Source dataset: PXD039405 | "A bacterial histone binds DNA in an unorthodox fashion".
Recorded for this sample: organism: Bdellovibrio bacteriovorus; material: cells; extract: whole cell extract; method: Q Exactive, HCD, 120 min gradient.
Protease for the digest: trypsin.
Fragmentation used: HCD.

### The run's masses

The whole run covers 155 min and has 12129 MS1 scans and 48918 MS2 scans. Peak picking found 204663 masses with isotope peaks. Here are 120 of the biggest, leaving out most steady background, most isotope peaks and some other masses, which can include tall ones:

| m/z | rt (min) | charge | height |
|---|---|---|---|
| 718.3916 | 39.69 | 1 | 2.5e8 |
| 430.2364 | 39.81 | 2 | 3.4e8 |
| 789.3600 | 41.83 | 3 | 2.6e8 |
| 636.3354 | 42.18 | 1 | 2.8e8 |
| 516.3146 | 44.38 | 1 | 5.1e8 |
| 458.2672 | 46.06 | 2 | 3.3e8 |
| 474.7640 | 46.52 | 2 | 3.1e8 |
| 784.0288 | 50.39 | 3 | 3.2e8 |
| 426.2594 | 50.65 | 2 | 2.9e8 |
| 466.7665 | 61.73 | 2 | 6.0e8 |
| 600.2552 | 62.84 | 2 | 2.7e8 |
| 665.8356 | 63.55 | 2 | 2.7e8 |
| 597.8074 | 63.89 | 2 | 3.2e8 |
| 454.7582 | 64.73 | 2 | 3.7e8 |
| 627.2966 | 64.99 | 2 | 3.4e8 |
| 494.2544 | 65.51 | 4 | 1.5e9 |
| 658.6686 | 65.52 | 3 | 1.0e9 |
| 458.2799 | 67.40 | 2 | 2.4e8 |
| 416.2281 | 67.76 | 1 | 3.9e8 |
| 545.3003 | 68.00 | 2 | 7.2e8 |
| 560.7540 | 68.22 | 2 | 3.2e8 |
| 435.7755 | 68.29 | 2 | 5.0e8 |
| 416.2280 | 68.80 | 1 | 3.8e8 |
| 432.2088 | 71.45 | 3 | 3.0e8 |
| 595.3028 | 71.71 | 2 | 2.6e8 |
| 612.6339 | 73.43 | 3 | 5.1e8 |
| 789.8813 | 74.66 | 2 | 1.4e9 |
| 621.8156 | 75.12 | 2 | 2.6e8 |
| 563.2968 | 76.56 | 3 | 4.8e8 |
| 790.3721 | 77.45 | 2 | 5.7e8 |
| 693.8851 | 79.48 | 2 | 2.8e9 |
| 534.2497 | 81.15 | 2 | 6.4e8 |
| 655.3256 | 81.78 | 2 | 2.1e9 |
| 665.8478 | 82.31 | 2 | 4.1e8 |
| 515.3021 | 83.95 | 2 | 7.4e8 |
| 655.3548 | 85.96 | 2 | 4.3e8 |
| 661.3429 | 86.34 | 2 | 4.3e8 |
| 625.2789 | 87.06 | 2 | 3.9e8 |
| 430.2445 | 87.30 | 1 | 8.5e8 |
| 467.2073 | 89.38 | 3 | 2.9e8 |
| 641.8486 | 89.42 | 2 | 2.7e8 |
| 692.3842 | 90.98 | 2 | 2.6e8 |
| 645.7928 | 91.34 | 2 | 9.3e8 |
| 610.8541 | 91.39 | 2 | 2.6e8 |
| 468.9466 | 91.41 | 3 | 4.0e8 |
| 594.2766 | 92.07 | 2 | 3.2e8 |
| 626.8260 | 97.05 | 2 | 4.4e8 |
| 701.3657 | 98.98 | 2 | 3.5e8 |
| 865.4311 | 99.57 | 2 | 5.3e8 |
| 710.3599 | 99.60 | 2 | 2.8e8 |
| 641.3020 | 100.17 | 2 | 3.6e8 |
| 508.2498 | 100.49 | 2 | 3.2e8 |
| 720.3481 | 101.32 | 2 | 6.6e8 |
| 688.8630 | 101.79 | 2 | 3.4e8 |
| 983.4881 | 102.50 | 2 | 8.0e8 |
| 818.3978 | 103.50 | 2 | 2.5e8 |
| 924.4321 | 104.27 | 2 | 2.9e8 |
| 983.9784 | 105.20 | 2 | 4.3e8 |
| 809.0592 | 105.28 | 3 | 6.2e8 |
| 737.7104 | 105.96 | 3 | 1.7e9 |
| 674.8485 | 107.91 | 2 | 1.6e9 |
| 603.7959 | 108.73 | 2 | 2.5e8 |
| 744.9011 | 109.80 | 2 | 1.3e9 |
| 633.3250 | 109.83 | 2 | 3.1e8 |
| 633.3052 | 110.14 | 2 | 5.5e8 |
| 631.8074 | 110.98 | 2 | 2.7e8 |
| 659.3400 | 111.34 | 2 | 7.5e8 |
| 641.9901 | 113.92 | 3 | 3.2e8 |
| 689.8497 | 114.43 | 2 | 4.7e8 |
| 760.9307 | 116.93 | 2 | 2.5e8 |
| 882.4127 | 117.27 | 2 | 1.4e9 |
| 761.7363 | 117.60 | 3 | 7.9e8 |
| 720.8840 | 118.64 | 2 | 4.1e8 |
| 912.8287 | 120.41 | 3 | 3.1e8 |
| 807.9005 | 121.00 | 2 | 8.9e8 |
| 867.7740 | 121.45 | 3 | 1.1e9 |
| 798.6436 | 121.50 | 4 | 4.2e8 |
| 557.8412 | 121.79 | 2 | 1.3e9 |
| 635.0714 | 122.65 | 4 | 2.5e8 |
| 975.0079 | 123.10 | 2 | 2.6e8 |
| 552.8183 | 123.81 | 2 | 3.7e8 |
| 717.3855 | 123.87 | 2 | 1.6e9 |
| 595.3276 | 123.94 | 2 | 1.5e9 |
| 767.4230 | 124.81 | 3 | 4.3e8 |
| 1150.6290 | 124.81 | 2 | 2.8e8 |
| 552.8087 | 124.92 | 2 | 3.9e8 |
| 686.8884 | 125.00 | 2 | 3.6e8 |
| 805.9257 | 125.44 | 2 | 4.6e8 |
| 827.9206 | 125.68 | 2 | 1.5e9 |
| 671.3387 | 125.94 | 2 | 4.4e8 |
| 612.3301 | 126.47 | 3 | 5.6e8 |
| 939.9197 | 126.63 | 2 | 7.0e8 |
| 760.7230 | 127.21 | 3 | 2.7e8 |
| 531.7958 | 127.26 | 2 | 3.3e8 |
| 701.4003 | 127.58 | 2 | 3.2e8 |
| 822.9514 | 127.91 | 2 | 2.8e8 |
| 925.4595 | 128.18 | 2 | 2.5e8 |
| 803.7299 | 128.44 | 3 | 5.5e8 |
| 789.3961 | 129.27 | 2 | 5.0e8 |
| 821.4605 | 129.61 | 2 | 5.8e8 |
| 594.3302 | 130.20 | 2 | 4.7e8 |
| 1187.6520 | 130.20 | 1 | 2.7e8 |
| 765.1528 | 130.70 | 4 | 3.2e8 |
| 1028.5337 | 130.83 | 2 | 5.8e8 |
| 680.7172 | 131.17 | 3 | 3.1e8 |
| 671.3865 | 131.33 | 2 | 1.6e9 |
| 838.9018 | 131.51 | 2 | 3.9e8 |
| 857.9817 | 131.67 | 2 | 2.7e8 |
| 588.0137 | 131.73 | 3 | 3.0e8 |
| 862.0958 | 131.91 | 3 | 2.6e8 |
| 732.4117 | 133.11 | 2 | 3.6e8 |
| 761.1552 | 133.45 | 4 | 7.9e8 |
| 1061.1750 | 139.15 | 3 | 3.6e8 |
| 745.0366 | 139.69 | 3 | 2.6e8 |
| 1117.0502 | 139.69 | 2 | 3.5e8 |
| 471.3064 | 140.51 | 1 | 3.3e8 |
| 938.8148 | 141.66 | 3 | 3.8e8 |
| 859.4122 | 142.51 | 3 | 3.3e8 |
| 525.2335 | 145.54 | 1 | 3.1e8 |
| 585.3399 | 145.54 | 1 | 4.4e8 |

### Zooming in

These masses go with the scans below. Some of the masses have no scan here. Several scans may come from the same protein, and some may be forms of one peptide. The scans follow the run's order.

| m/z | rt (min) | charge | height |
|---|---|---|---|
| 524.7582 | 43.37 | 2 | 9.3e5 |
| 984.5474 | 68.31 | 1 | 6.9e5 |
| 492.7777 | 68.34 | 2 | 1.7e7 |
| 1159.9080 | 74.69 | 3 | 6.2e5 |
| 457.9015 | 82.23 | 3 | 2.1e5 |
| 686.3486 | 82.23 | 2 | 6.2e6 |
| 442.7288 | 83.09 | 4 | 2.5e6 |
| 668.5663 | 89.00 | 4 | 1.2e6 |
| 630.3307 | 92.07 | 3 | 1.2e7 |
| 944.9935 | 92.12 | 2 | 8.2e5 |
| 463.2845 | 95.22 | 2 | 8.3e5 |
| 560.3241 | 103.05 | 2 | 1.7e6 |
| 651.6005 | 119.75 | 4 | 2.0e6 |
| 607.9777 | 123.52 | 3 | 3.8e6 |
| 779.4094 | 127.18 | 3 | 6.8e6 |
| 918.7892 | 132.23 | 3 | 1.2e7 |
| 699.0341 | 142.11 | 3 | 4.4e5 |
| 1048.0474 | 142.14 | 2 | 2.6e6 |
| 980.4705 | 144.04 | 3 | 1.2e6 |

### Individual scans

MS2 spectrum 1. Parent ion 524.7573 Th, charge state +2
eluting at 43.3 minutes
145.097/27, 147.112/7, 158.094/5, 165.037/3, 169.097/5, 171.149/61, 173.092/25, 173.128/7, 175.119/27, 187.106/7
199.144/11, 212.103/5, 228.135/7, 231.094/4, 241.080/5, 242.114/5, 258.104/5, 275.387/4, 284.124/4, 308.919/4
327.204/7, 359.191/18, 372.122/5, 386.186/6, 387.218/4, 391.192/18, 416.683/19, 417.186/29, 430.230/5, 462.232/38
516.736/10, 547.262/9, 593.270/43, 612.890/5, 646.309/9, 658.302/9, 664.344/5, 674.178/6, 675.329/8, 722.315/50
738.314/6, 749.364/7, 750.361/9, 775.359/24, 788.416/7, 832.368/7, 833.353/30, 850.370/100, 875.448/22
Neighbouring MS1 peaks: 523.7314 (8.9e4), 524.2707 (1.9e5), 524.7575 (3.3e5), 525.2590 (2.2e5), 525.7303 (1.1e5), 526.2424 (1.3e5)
Possible identities: {"VVQEMASER": "confident, 99%"}
From: Shikimate synthase (aroK, Q6MHP6)
Explained peaks:
  158.094 y(1)-NH3
  171.149 a(2)
  175.119 y(1)
  199.144 b(2)
  228.135 int. VQ
  327.204 b(3)
  391.192 y(3)
  416.683 y(7)-H2O^2
  462.232 y(4)
  593.270 y(5)
  722.315 y(6)
  832.368 y(7)-H2O
  833.353 y(7)-NH3
  850.370 y(7)

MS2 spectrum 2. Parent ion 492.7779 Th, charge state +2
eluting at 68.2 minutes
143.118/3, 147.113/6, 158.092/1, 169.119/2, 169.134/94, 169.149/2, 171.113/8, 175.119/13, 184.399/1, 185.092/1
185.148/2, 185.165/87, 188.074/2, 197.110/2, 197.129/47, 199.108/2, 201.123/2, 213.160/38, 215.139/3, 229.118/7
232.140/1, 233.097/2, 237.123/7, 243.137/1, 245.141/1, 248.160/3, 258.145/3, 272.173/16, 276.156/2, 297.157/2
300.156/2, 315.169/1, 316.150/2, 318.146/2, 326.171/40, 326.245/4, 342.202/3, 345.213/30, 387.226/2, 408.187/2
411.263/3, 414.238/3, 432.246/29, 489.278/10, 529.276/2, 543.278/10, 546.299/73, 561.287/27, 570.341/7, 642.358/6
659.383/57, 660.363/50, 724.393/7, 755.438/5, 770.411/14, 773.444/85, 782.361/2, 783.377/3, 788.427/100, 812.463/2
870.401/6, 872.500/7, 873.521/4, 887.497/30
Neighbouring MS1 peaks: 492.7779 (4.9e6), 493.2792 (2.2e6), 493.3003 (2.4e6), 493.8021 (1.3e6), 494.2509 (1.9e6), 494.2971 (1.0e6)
Possible identities: {"PVEIGGSLGR": "probable, 90%"}
Explained peaks:
  143.118 int. IG-CO
  158.092 y(1)-NH3
  169.134 a(2)
  171.113 int. IG
  175.119 y(1)
  197.129 b(2)
  201.123 int. SL
  229.118 int. VE
  232.140 y(2)
  245.141 y(5)^2
  258.145 int. GSL
  300.156 int. EIG
  315.169 int. IGGS
  326.171 b(3)
  342.202 int. VEI
  489.278 y(5)
  529.276 y(6)-NH3
  546.299 y(6)
  642.358 y(7)-NH3
  659.383 y(7)
  770.411 y(8)-H2O
  788.427 y(8)
  887.497 y(9)
Probable second peptide in the scan: LVIVESPTK, 2+, precursor 493.30. Ions: y(1) 147.113, b(2) 213.160, y(2) 248.160, b(3) 326.245, y(3) 345.213, y(4) 432.246, y(5) 561.287, y(7) 773.444

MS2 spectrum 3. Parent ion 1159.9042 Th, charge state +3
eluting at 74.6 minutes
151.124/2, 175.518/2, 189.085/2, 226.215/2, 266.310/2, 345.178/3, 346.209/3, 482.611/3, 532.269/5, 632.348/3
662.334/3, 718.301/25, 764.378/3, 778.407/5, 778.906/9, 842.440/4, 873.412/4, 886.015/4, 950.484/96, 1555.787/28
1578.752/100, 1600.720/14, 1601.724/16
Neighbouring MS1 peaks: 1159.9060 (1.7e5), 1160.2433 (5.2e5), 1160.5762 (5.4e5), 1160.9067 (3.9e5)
Possible identities: none found

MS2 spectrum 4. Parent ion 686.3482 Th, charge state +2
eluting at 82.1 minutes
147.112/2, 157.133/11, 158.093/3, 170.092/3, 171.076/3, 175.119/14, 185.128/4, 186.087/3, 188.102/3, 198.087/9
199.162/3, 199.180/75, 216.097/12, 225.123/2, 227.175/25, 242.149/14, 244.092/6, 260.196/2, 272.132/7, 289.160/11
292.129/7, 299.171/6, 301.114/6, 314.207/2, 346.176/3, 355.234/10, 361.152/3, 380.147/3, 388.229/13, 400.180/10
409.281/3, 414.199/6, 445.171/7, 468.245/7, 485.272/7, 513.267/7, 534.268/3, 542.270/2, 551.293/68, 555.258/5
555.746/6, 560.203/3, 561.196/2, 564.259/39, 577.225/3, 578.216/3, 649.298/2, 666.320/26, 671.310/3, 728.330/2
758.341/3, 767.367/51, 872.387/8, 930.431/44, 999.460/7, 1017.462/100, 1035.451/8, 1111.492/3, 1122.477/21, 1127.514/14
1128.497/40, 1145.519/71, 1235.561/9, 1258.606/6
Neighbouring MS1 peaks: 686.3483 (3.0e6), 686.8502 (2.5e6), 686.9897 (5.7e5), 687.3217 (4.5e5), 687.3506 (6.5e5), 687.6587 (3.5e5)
Possible identities: {"IIQSYTDYVNR": "confident, 99%"}
From: Capsular polysaccharide synthesis enzyme Cap5G (capG, Q6MME0)
Explained peaks:
  158.093 y(1)-NH3
  175.119 y(1)
  188.102 int. QS-CO
  198.087 int. QS-H2O
  199.180 a(2)
  216.097 int. QS
  227.175 b(2)
  242.149 int. IQ
  272.132 y(2)-NH3
  289.160 y(2)
  355.234 b(3)
  380.147 int. YTD
  388.229 y(3)
  534.268 y(4)-NH3
  551.293 y(4)
  564.259 y(9)-H2O^2
  649.298 y(5)-NH3
  666.320 y(5)
  767.367 y(6)
  930.431 y(7)
  999.460 y(8)-H2O
  1017.462 y(8)
  1127.514 y(9)-H2O
  1128.497 y(9)-NH3
  1145.519 y(9)
  1258.606 y(10)

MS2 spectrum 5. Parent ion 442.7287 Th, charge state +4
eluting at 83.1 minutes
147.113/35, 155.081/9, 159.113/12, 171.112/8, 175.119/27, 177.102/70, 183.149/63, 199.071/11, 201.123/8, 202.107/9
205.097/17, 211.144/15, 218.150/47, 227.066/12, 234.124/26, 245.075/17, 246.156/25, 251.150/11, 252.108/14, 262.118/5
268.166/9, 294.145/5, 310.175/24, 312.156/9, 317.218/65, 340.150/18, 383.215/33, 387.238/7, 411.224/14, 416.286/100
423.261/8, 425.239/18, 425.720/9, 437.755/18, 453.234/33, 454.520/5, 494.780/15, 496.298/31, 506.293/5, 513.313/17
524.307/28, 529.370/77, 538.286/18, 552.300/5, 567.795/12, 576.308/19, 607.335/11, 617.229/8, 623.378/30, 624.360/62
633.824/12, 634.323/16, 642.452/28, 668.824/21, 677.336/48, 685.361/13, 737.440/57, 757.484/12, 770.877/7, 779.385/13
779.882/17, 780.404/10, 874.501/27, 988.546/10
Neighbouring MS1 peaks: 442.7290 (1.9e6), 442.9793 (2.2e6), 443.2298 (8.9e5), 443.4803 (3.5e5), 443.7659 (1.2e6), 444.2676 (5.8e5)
Possible identities: {"PLGFSDYNHLQLHAR": "confident, 99%"}
From: Capsular polysaccharide synthesis enzyme Cap5G (capG, Q6MME0)
Explained peaks:
  175.119 y(1)
  183.149 a(2)
  211.144 b(2)
  246.156 y(2)
  268.166 b(3)
  383.215 y(3)
  437.755 y(7)^2
  494.780 y(8)^2
  496.298 y(4)
  567.795 y(9)-NH3^2
  576.308 y(9)^2
  607.335 y(5)-NH3
  624.360 y(5)
  633.824 y(10)^2
  634.323 y(10)^2 13C
  668.824 y(11)-NH3^2
  677.336 y(11)^2
  737.440 y(6)
  770.877 y(13)-NH3^2
  779.385 y(13)^2
  779.882 y(13)^2 13C
  874.501 y(7)
  988.546 y(8)

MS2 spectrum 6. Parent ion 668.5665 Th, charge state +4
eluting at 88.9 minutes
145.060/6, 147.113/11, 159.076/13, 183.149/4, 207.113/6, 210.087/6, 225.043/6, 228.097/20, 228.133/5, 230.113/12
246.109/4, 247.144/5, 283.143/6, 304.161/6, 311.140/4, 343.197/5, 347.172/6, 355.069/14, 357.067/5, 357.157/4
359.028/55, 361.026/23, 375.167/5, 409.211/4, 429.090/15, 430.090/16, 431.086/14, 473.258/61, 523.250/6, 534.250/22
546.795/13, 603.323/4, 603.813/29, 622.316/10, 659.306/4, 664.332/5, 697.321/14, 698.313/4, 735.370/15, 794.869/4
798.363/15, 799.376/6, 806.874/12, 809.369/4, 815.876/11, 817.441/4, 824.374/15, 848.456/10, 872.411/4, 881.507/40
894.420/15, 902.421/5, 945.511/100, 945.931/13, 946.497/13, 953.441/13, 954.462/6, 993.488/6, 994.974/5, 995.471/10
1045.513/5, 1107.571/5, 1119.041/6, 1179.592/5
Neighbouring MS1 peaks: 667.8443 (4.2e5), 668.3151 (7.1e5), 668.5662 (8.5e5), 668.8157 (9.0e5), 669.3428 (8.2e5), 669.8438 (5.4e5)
Possible identities: {"SGQYFVVSAHREEN[+0.9840]IESDVNFDK": "likely, 70%", "SGQYFVVSAHREENIESDVNFDK as its M+1 isotope": "unlikely, 15%"}
The 1 Da shift has two readings: isotope or deamidation.
From: Capsular polysaccharide synthesis enzyme Cap5G (capG, Q6MME0)
Explained peaks under the best match:
  145.060 b(2)
  147.113 y(1)
  409.211 y(3)
  523.250 y(4)
  622.316 y(5)
  794.869 b(14)-NH3^2
  798.363 y(13)^2
  824.374 y(7)
  902.421 y(15)^2
  945.931 y(16)^2
  995.471 y(17)^2

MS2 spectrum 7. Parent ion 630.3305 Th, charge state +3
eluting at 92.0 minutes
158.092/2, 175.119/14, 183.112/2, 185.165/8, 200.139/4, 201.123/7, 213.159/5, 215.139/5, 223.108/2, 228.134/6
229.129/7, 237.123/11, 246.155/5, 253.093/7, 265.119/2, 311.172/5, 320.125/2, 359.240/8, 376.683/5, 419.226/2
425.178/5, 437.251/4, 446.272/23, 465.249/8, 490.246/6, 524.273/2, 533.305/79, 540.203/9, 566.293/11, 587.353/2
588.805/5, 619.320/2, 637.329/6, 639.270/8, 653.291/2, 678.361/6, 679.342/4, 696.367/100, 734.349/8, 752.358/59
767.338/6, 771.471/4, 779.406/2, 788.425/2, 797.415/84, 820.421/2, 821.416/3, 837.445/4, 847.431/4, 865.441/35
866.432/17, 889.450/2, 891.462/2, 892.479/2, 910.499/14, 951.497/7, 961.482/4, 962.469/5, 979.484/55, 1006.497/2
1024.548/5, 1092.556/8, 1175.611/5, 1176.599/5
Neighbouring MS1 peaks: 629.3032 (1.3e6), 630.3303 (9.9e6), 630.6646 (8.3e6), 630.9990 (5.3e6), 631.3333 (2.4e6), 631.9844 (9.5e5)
Possible identities: {"IVDHTADINLTYSSIAR": "confident, 99%"}
From: Capsular polysaccharide synthesis enzyme Cap5G (capG, Q6MME0)
Explained peaks:
  158.092 y(1)-NH3
  175.119 y(1)
  183.112 int. SI-H2O
  185.165 a(2)
  200.139 int. IN-CO
  201.123 int. SI
  213.159 b(2)
  215.139 int. LT
  228.134 int. IN
  229.129 y(2)-NH3
  237.123 int. TY-CO
  246.155 y(2)
  253.093 int. DH
  265.119 int. TY
  359.240 y(3)
  376.683 b(7)^2
  425.178 int. DHTA
  437.251 a(4)
  446.272 y(4)
  465.249 b(4)
  490.246 b(9)^2
  533.305 y(5)
  566.293 b(5)
  619.320 b(6)-H2O
  637.329 b(6)
  678.361 y(6)-H2O
  679.342 y(6)-NH3
  696.367 y(6)
  734.349 b(7)-H2O
  752.358 b(7)
  779.406 y(7)-H2O
  797.415 y(7)
  837.445 a(8)
  847.431 b(8)-H2O
  865.441 b(8)
  910.499 y(8)
  961.482 b(9)-H2O
  979.484 b(9)
  1024.548 y(9)
  1175.611 b(11)-H2O
  1176.599 b(11)-NH3

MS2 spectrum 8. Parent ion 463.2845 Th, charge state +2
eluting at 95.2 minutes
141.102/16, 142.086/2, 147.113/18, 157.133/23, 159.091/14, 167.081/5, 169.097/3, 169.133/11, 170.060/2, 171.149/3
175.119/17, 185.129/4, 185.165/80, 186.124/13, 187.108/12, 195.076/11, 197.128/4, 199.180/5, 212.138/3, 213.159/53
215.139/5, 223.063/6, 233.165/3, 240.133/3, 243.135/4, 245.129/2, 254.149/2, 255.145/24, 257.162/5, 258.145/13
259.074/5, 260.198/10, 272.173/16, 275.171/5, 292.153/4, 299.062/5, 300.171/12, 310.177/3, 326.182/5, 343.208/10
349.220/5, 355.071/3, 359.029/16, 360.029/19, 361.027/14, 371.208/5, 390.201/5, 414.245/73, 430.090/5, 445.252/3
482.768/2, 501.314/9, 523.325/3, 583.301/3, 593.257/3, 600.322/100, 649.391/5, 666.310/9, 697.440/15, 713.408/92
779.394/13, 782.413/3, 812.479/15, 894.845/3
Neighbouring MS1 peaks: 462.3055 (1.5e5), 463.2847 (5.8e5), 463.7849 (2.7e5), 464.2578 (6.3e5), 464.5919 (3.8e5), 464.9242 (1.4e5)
Possible identities: {"IVIWAAPR": "confident, 99%"}
From: Shikimate synthase (aroK, Q6MHP6)
Explained peaks:
  141.102 int. AP-CO
  159.091 imm(W)
  169.097 int. AP
  175.119 y(1)
  185.165 a(2)
  213.159 b(2)
  240.133 int. AAP
  255.145 y(2)-NH3
  272.173 y(2)
  292.153 y(5)-NH3^2
  300.171 int. IW
  326.182 y(3)-NH3
  343.208 y(3)
  371.208 int. IWA
  414.245 y(4)
  583.301 y(5)-NH3
  600.322 y(5)
  713.408 y(6)
  812.479 y(7)

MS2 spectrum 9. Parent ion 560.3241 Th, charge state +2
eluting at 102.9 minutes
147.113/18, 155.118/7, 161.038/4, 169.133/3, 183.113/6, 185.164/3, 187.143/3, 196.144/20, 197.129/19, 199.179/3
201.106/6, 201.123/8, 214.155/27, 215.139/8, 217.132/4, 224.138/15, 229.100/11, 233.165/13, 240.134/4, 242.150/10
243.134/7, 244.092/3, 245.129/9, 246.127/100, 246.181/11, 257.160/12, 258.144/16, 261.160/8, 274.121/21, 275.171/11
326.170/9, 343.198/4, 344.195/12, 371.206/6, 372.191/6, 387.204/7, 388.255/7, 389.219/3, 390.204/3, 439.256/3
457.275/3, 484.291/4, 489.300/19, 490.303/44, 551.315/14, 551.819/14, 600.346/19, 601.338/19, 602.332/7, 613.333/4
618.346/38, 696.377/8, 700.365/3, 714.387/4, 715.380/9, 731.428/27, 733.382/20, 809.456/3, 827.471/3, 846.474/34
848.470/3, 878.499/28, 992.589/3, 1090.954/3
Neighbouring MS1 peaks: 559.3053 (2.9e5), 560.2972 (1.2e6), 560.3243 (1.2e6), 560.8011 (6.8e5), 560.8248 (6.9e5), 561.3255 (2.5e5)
Possible identities: {"QLFLETLQK": "confident, 99%"}
From: Shikimate synthase (aroK, Q6MHP6)
Explained peaks:
  147.113 y(1)
  214.155 a(2)
  224.138 b(2)-H2O
  242.150 b(2)
  257.160 y(2)-H2O
  258.144 y(2)-NH3
  275.171 y(2)
  343.198 int. TLQ
  371.206 b(3)-H2O
  372.191 b(3)-NH3
  388.255 y(3)
  389.219 b(3)
  390.204 int. FLE
  484.291 b(4)-H2O
  489.300 y(4)
  551.315 parent-H2O^2
  551.819 parent-H2O^2 13C
  613.333 b(5)-H2O
  618.346 y(5)
  714.387 b(6)-H2O
  731.428 y(6)
  827.471 b(7)-H2O
  878.499 y(7)

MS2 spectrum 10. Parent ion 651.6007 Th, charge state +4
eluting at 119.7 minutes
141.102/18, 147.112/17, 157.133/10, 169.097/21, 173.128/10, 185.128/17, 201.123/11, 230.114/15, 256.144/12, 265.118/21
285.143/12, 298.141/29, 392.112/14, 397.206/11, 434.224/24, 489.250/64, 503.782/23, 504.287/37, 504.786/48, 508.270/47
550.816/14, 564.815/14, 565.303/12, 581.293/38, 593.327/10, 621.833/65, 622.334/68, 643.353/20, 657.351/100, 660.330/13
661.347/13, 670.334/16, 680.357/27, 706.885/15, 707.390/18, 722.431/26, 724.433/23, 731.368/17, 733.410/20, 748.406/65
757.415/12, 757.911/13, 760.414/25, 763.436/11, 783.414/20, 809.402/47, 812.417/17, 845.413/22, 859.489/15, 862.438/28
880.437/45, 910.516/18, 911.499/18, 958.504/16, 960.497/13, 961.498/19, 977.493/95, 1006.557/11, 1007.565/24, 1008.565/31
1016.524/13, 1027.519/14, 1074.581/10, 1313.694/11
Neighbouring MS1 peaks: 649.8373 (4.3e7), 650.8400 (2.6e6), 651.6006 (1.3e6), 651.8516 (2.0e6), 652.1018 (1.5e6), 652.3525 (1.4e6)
Possible identities: {"ALLTHNLHDIGGAVTIPAEVFGTEK": "confident, 99%"}
From: Shikimate synthase (aroK, Q6MHP6)
Explained peaks:
  141.102 int. PA-CO
  147.112 y(1)
  157.133 a(2)
  169.097 int. PA
  173.128 int. VT-CO
  185.128 b(2)
  201.123 int. VT
  298.141 int. PAE
  397.206 int. PAEV
  434.224 y(4)
  489.250 y(9)^2
  508.270 b(9)^2
  564.815 b(10)^2
  581.293 y(5)
  593.327 b(11)^2
  621.833 b(12)^2
  622.334 b(12)^2 13C
  657.351 b(13)^2
  680.357 y(6)
  706.885 b(14)^2
  707.390 b(14)^2 13C
  748.406 b(15)-H2O^2
  757.415 b(15)^2
  757.911 b(15)^2 13C
  809.402 y(7)
  880.437 y(8)
  977.493 y(9)
  1313.694 b(13)
Probable second peptide in the scan: FGHQSLIPLLNAQDELR, 3+, precursor 651.02. Ions: y(5) 660.330, b(6) 670.334, y(6) 731.368, b(7) 783.414, y(7) 845.413

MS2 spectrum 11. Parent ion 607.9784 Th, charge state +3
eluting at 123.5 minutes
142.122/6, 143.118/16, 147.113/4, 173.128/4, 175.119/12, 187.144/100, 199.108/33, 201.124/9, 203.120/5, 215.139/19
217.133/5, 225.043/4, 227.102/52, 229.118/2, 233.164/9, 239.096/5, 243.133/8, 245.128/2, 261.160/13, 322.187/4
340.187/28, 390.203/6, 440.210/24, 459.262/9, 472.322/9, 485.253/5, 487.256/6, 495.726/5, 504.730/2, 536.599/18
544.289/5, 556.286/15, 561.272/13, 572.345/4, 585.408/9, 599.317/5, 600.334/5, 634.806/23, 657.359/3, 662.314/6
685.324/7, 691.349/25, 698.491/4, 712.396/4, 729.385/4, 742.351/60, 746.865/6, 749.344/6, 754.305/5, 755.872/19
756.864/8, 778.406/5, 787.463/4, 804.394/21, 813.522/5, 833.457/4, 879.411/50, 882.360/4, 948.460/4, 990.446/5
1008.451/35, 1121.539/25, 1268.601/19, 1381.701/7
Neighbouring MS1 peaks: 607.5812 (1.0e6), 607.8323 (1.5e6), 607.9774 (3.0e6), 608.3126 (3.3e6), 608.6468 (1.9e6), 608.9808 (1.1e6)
Possible identities: {"TIPELFLEHGEAYFR": "confident, 99%"}
From: Shikimate synthase (aroK, Q6MHP6)
Explained peaks:
  175.119 y(1)
  187.144 a(2)
  199.108 int. PE-CO
  215.139 b(2)
  227.102 int. PE
  233.164 int. LF-CO
  243.133 int. EL
  261.160 int. LF
  322.187 y(2)
  340.187 int. IPE
  390.203 int. ELF
  440.210 y(7)^2
  485.253 y(3)
  487.256 int. PELF
  495.726 y(8)-H2O^2
  504.730 y(8)^2
  536.599 y(13)^3
  556.286 y(4)
  561.272 y(9)^2
  634.806 y(10)^2
  685.324 y(5)
  691.349 y(11)^2
  729.385 int. PELFLE
  742.351 y(6)
  746.865 y(12)-H2O^2
  755.872 y(12)^2
  804.394 y(13)^2
  879.411 y(7)
  990.446 y(8)-H2O
  1008.451 y(8)
  1121.539 y(9)
  1268.601 y(10)
  1381.701 y(11)

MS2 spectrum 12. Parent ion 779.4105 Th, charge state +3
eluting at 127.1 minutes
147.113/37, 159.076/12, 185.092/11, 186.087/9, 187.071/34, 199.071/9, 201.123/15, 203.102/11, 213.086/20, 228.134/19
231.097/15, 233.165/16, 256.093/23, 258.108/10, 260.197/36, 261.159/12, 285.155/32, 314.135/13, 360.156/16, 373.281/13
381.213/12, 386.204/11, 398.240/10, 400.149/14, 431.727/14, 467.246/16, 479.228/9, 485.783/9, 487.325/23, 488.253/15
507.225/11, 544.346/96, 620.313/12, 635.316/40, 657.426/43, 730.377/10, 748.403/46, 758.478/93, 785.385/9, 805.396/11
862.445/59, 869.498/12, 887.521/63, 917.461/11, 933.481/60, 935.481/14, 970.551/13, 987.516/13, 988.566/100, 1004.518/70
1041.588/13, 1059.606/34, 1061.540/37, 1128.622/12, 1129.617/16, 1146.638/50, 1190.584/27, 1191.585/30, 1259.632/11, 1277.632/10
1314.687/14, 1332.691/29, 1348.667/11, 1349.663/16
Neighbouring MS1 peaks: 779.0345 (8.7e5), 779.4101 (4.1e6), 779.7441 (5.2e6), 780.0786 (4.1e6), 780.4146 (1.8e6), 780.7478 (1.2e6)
Possible identities: {"KPDFFLNAAGESATETIGNIIK": "confident, 99%"}
From: Capsular polysaccharide synthesis enzyme Cap5G (capG, Q6MME0)
Explained peaks:
  147.113 y(1)
  159.076 int. SA
  185.092 int. PD-CO
  186.087 int. NA
  187.071 int. GE
  203.102 int. TE-CO
  213.086 int. PD
  228.134 int. LN
  231.097 int. TE
  233.165 int. FL-CO
  258.108 int. AGE
  260.197 y(2)
  261.159 int. FL
  285.155 int. IGN
  360.156 int. PDF
  373.281 y(3)
  386.204 int. TIGN
  398.240 int. IGNI
  431.727 b(7)^2
  467.246 b(8)^2
  485.783 y(9)-H2O^2
  487.325 y(4)
  488.253 b(4)
  507.225 int. PDFF
  544.346 y(5)
  635.316 b(5)
  657.426 y(6)
  748.403 b(6)
  758.478 y(7)
  862.445 b(7)
  887.521 y(8)
  933.481 b(8)
  970.551 y(9)-H2O
  988.566 y(9)
  1004.518 b(9)
  1041.588 y(10)-H2O
  1059.606 y(10)
  1061.540 b(10)
  1128.622 y(11)-H2O
  1129.617 y(11)-NH3
  1146.638 y(11)
  1190.584 b(11)
  1191.585 b(11) 13C
  1314.687 y(13)-H2O
  1332.691 y(13)

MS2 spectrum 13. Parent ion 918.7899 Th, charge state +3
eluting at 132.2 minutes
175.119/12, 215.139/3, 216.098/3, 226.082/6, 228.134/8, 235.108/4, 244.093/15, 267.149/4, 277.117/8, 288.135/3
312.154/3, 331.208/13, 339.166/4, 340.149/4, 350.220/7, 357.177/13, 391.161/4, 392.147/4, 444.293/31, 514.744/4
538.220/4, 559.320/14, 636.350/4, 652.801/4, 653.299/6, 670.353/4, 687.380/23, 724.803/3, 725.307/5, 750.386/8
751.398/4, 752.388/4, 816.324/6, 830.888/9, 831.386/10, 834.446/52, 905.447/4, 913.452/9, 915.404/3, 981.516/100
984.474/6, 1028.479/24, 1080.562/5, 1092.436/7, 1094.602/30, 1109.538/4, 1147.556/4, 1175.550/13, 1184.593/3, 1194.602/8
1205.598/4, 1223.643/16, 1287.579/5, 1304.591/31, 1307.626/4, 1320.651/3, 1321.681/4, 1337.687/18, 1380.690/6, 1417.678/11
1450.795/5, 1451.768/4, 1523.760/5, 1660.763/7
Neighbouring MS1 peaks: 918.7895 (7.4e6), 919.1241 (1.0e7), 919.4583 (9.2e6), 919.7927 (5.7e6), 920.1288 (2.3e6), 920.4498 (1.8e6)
Possible identities: {"IVHTGQNYDFELNEIFFQDLGVR": "confident, 99%"}
From: Capsular polysaccharide synthesis enzyme Cap5G (capG, Q6MME0)
Explained peaks:
  175.119 y(1)
  216.098 int. NE-CO
  226.082 int. NE-H2O
  228.134 int. LN
  244.093 int. NE
  277.117 int. FE
  331.208 y(3)
  339.166 int. ELN-H2O
  350.220 b(3)
  357.177 int. ELN
  391.161 int. FQD
  392.147 int. DFE
  444.293 y(4)
  514.744 b(9)^2
  559.320 y(5)
  636.350 b(6)
  652.801 b(11)^2
  653.299 b(11)^2 13C
  670.353 y(6)-NH3
  687.380 y(6)
  750.386 b(7)
  830.888 b(14)^2
  831.386 b(14)^2 13C
  834.446 y(7)
  913.452 b(8)
  981.516 y(8)
  1028.479 b(9)
  1094.602 y(9)
  1147.556 a(10)
  1175.550 b(10)
  1223.643 y(10)
  1304.591 b(11)
  1320.651 y(11)-NH3
  1337.687 y(11)
  1417.678 b(12)
  1660.763 b(14)

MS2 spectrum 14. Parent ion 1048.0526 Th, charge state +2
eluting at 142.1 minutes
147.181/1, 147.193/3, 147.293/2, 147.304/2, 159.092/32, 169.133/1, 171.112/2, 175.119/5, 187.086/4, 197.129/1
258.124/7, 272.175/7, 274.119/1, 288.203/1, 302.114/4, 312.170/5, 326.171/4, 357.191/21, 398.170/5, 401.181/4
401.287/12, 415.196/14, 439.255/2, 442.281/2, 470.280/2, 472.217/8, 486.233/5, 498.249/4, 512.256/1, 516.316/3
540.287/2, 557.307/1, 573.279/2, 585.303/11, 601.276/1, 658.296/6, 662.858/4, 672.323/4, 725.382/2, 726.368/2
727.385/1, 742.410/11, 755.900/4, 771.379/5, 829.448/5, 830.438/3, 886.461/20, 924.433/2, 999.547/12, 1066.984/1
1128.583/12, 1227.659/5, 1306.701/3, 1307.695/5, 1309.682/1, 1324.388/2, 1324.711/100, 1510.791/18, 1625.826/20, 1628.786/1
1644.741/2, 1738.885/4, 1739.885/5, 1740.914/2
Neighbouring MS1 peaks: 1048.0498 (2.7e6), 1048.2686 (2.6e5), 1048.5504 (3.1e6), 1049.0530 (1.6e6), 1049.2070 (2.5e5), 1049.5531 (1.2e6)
Possible identities: {"VAWIDWPVELGSPEDLLR": "probable, 90%"}
From: Shikimate synthase (aroK, Q6MHP6)
Explained peaks:
  159.092 imm(W)
  169.133 int. PV-CO
  171.112 b(2)
  175.119 y(1)
  197.129 int. PV
  258.124 int. AW
  274.119 int. DW-CO
  288.203 y(2)
  302.114 int. DW
  326.171 int. PVE
  357.191 b(3)
  401.287 y(3)
  415.196 int. WID
  439.255 int. PVEL
  442.281 a(4)
  470.280 b(4)
  486.233 int. AWID
  516.316 y(4)
  557.307 a(5)
  585.303 b(5)
  601.276 int. WIDW
  662.858 y(12)^2
  725.382 y(6)-NH3
  742.410 y(6)
  755.900 y(13)^2
  771.379 b(6)
  829.448 y(7)
  886.461 y(8)
  999.547 y(9)
  1128.583 y(10)
  1227.659 y(11)
  1306.701 y(12)-H2O
  1307.695 y(12)-NH3
  1324.711 y(12)
  1510.791 y(13)
  1625.826 y(14)
  1738.885 y(15)
  1739.885 y(15) 13C

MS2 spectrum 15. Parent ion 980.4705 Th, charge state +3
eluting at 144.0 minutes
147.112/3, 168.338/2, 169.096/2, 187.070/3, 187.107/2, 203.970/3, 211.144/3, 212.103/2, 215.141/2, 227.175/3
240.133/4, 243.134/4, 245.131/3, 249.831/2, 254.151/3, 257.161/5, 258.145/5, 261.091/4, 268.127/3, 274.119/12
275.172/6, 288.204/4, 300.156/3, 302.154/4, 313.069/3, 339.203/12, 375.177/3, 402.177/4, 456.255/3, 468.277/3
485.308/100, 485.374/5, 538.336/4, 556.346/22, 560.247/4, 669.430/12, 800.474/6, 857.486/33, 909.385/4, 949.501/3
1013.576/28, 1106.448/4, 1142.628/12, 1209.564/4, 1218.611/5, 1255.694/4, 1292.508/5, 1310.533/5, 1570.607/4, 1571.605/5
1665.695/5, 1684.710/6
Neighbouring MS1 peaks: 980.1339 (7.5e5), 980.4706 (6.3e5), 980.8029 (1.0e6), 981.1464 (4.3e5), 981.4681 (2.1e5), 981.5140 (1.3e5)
Possible identities: {"SWQGTSTDDQGFMELIEGVGMIAPLQK as its M+1 isotope": "confident, 99%"}
From: Shikimate synthase (aroK, Q6MHP6)
Explained peaks:
  147.112 y(1)
  169.096 int. AP
  187.070 int. EG
  211.144 int. PL
  215.141 int. EL-CO
  227.175 int. LI
  243.134 int. EL
  245.131 int. MI
  257.161 y(2)-H2O
  258.145 y(2)-NH3
  261.091 int. ME
  274.119 b(2)
  275.172 y(2)
  300.156 int. IEG
  302.154 int. GMI
  339.203 int. PLQ
  402.177 b(3)
  468.277 y(4)-NH3
  485.308 y(4)
  556.346 y(5)
  560.247 b(5)
  669.430 y(6)
  800.474 y(7)
  857.486 y(8)
  1013.576 y(10)
  1106.448 b(10)
  1142.628 y(11)
  1255.694 y(12)
  1292.508 b(12)-H2O
  1310.533 b(12)
  1570.607 b(14)
  1571.605 b(14) 13C
  1665.695 b(15)-H2O

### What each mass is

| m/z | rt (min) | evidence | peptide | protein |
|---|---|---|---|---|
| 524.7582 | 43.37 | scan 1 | VVQEMASER | aroK |
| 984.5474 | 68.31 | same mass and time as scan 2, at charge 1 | PVEIGGSLGR | - |
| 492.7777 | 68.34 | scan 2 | PVEIGGSLGR | - |
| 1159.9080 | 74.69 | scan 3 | unassigned | - |
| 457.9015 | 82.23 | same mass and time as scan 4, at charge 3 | IIQSYTDYVNR | capG |
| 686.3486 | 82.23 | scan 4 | IIQSYTDYVNR | capG |
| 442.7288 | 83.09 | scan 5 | PLGFSDYNHLQLHAR | capG |
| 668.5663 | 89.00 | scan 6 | SGQYFVVSAHREEN[+0.9840]IESDVNFDK (uncertain) | capG |
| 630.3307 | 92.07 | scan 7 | IVDHTADINLTYSSIAR | capG |
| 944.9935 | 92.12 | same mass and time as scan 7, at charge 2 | IVDHTADINLTYSSIAR | capG |
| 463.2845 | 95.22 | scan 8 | IVIWAAPR | aroK |
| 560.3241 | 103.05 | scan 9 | QLFLETLQK | aroK |
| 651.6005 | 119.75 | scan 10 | ALLTHNLHDIGGAVTIPAEVFGTEK | aroK |
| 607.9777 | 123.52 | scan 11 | TIPELFLEHGEAYFR | aroK |
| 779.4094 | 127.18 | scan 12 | KPDFFLNAAGESATETIGNIIK | capG |
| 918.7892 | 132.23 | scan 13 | IVHTGQNYDFELNEIFFQDLGVR | capG |
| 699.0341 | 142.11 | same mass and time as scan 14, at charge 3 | VAWIDWPVELGSPEDLLR | aroK |
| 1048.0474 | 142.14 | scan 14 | VAWIDWPVELGSPEDLLR | aroK |
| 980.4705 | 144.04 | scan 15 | SWQGTSTDDQGFMELIEGVGMIAPLQK as its M+1 isotope | aroK |

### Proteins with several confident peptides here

- Scans 1, 8, 9, 10, 11, 14 and 15: 7 peptides of Shikimate synthase (aroK, Q6MHP6). These scans cover residues 45-59, 64-72, 164-188, 220-228, 255-272, 467-493 and 538-545 of its 608 residues.
- Scans 4, 5, 6, 7, 12 and 13: 6 peptides of Capsular polysaccharide synthesis enzyme Cap5G (capG, Q6MME0). These scans cover residues 34-78, 136-152, 196-218, 262-276 and 360-370 of its 375 residues.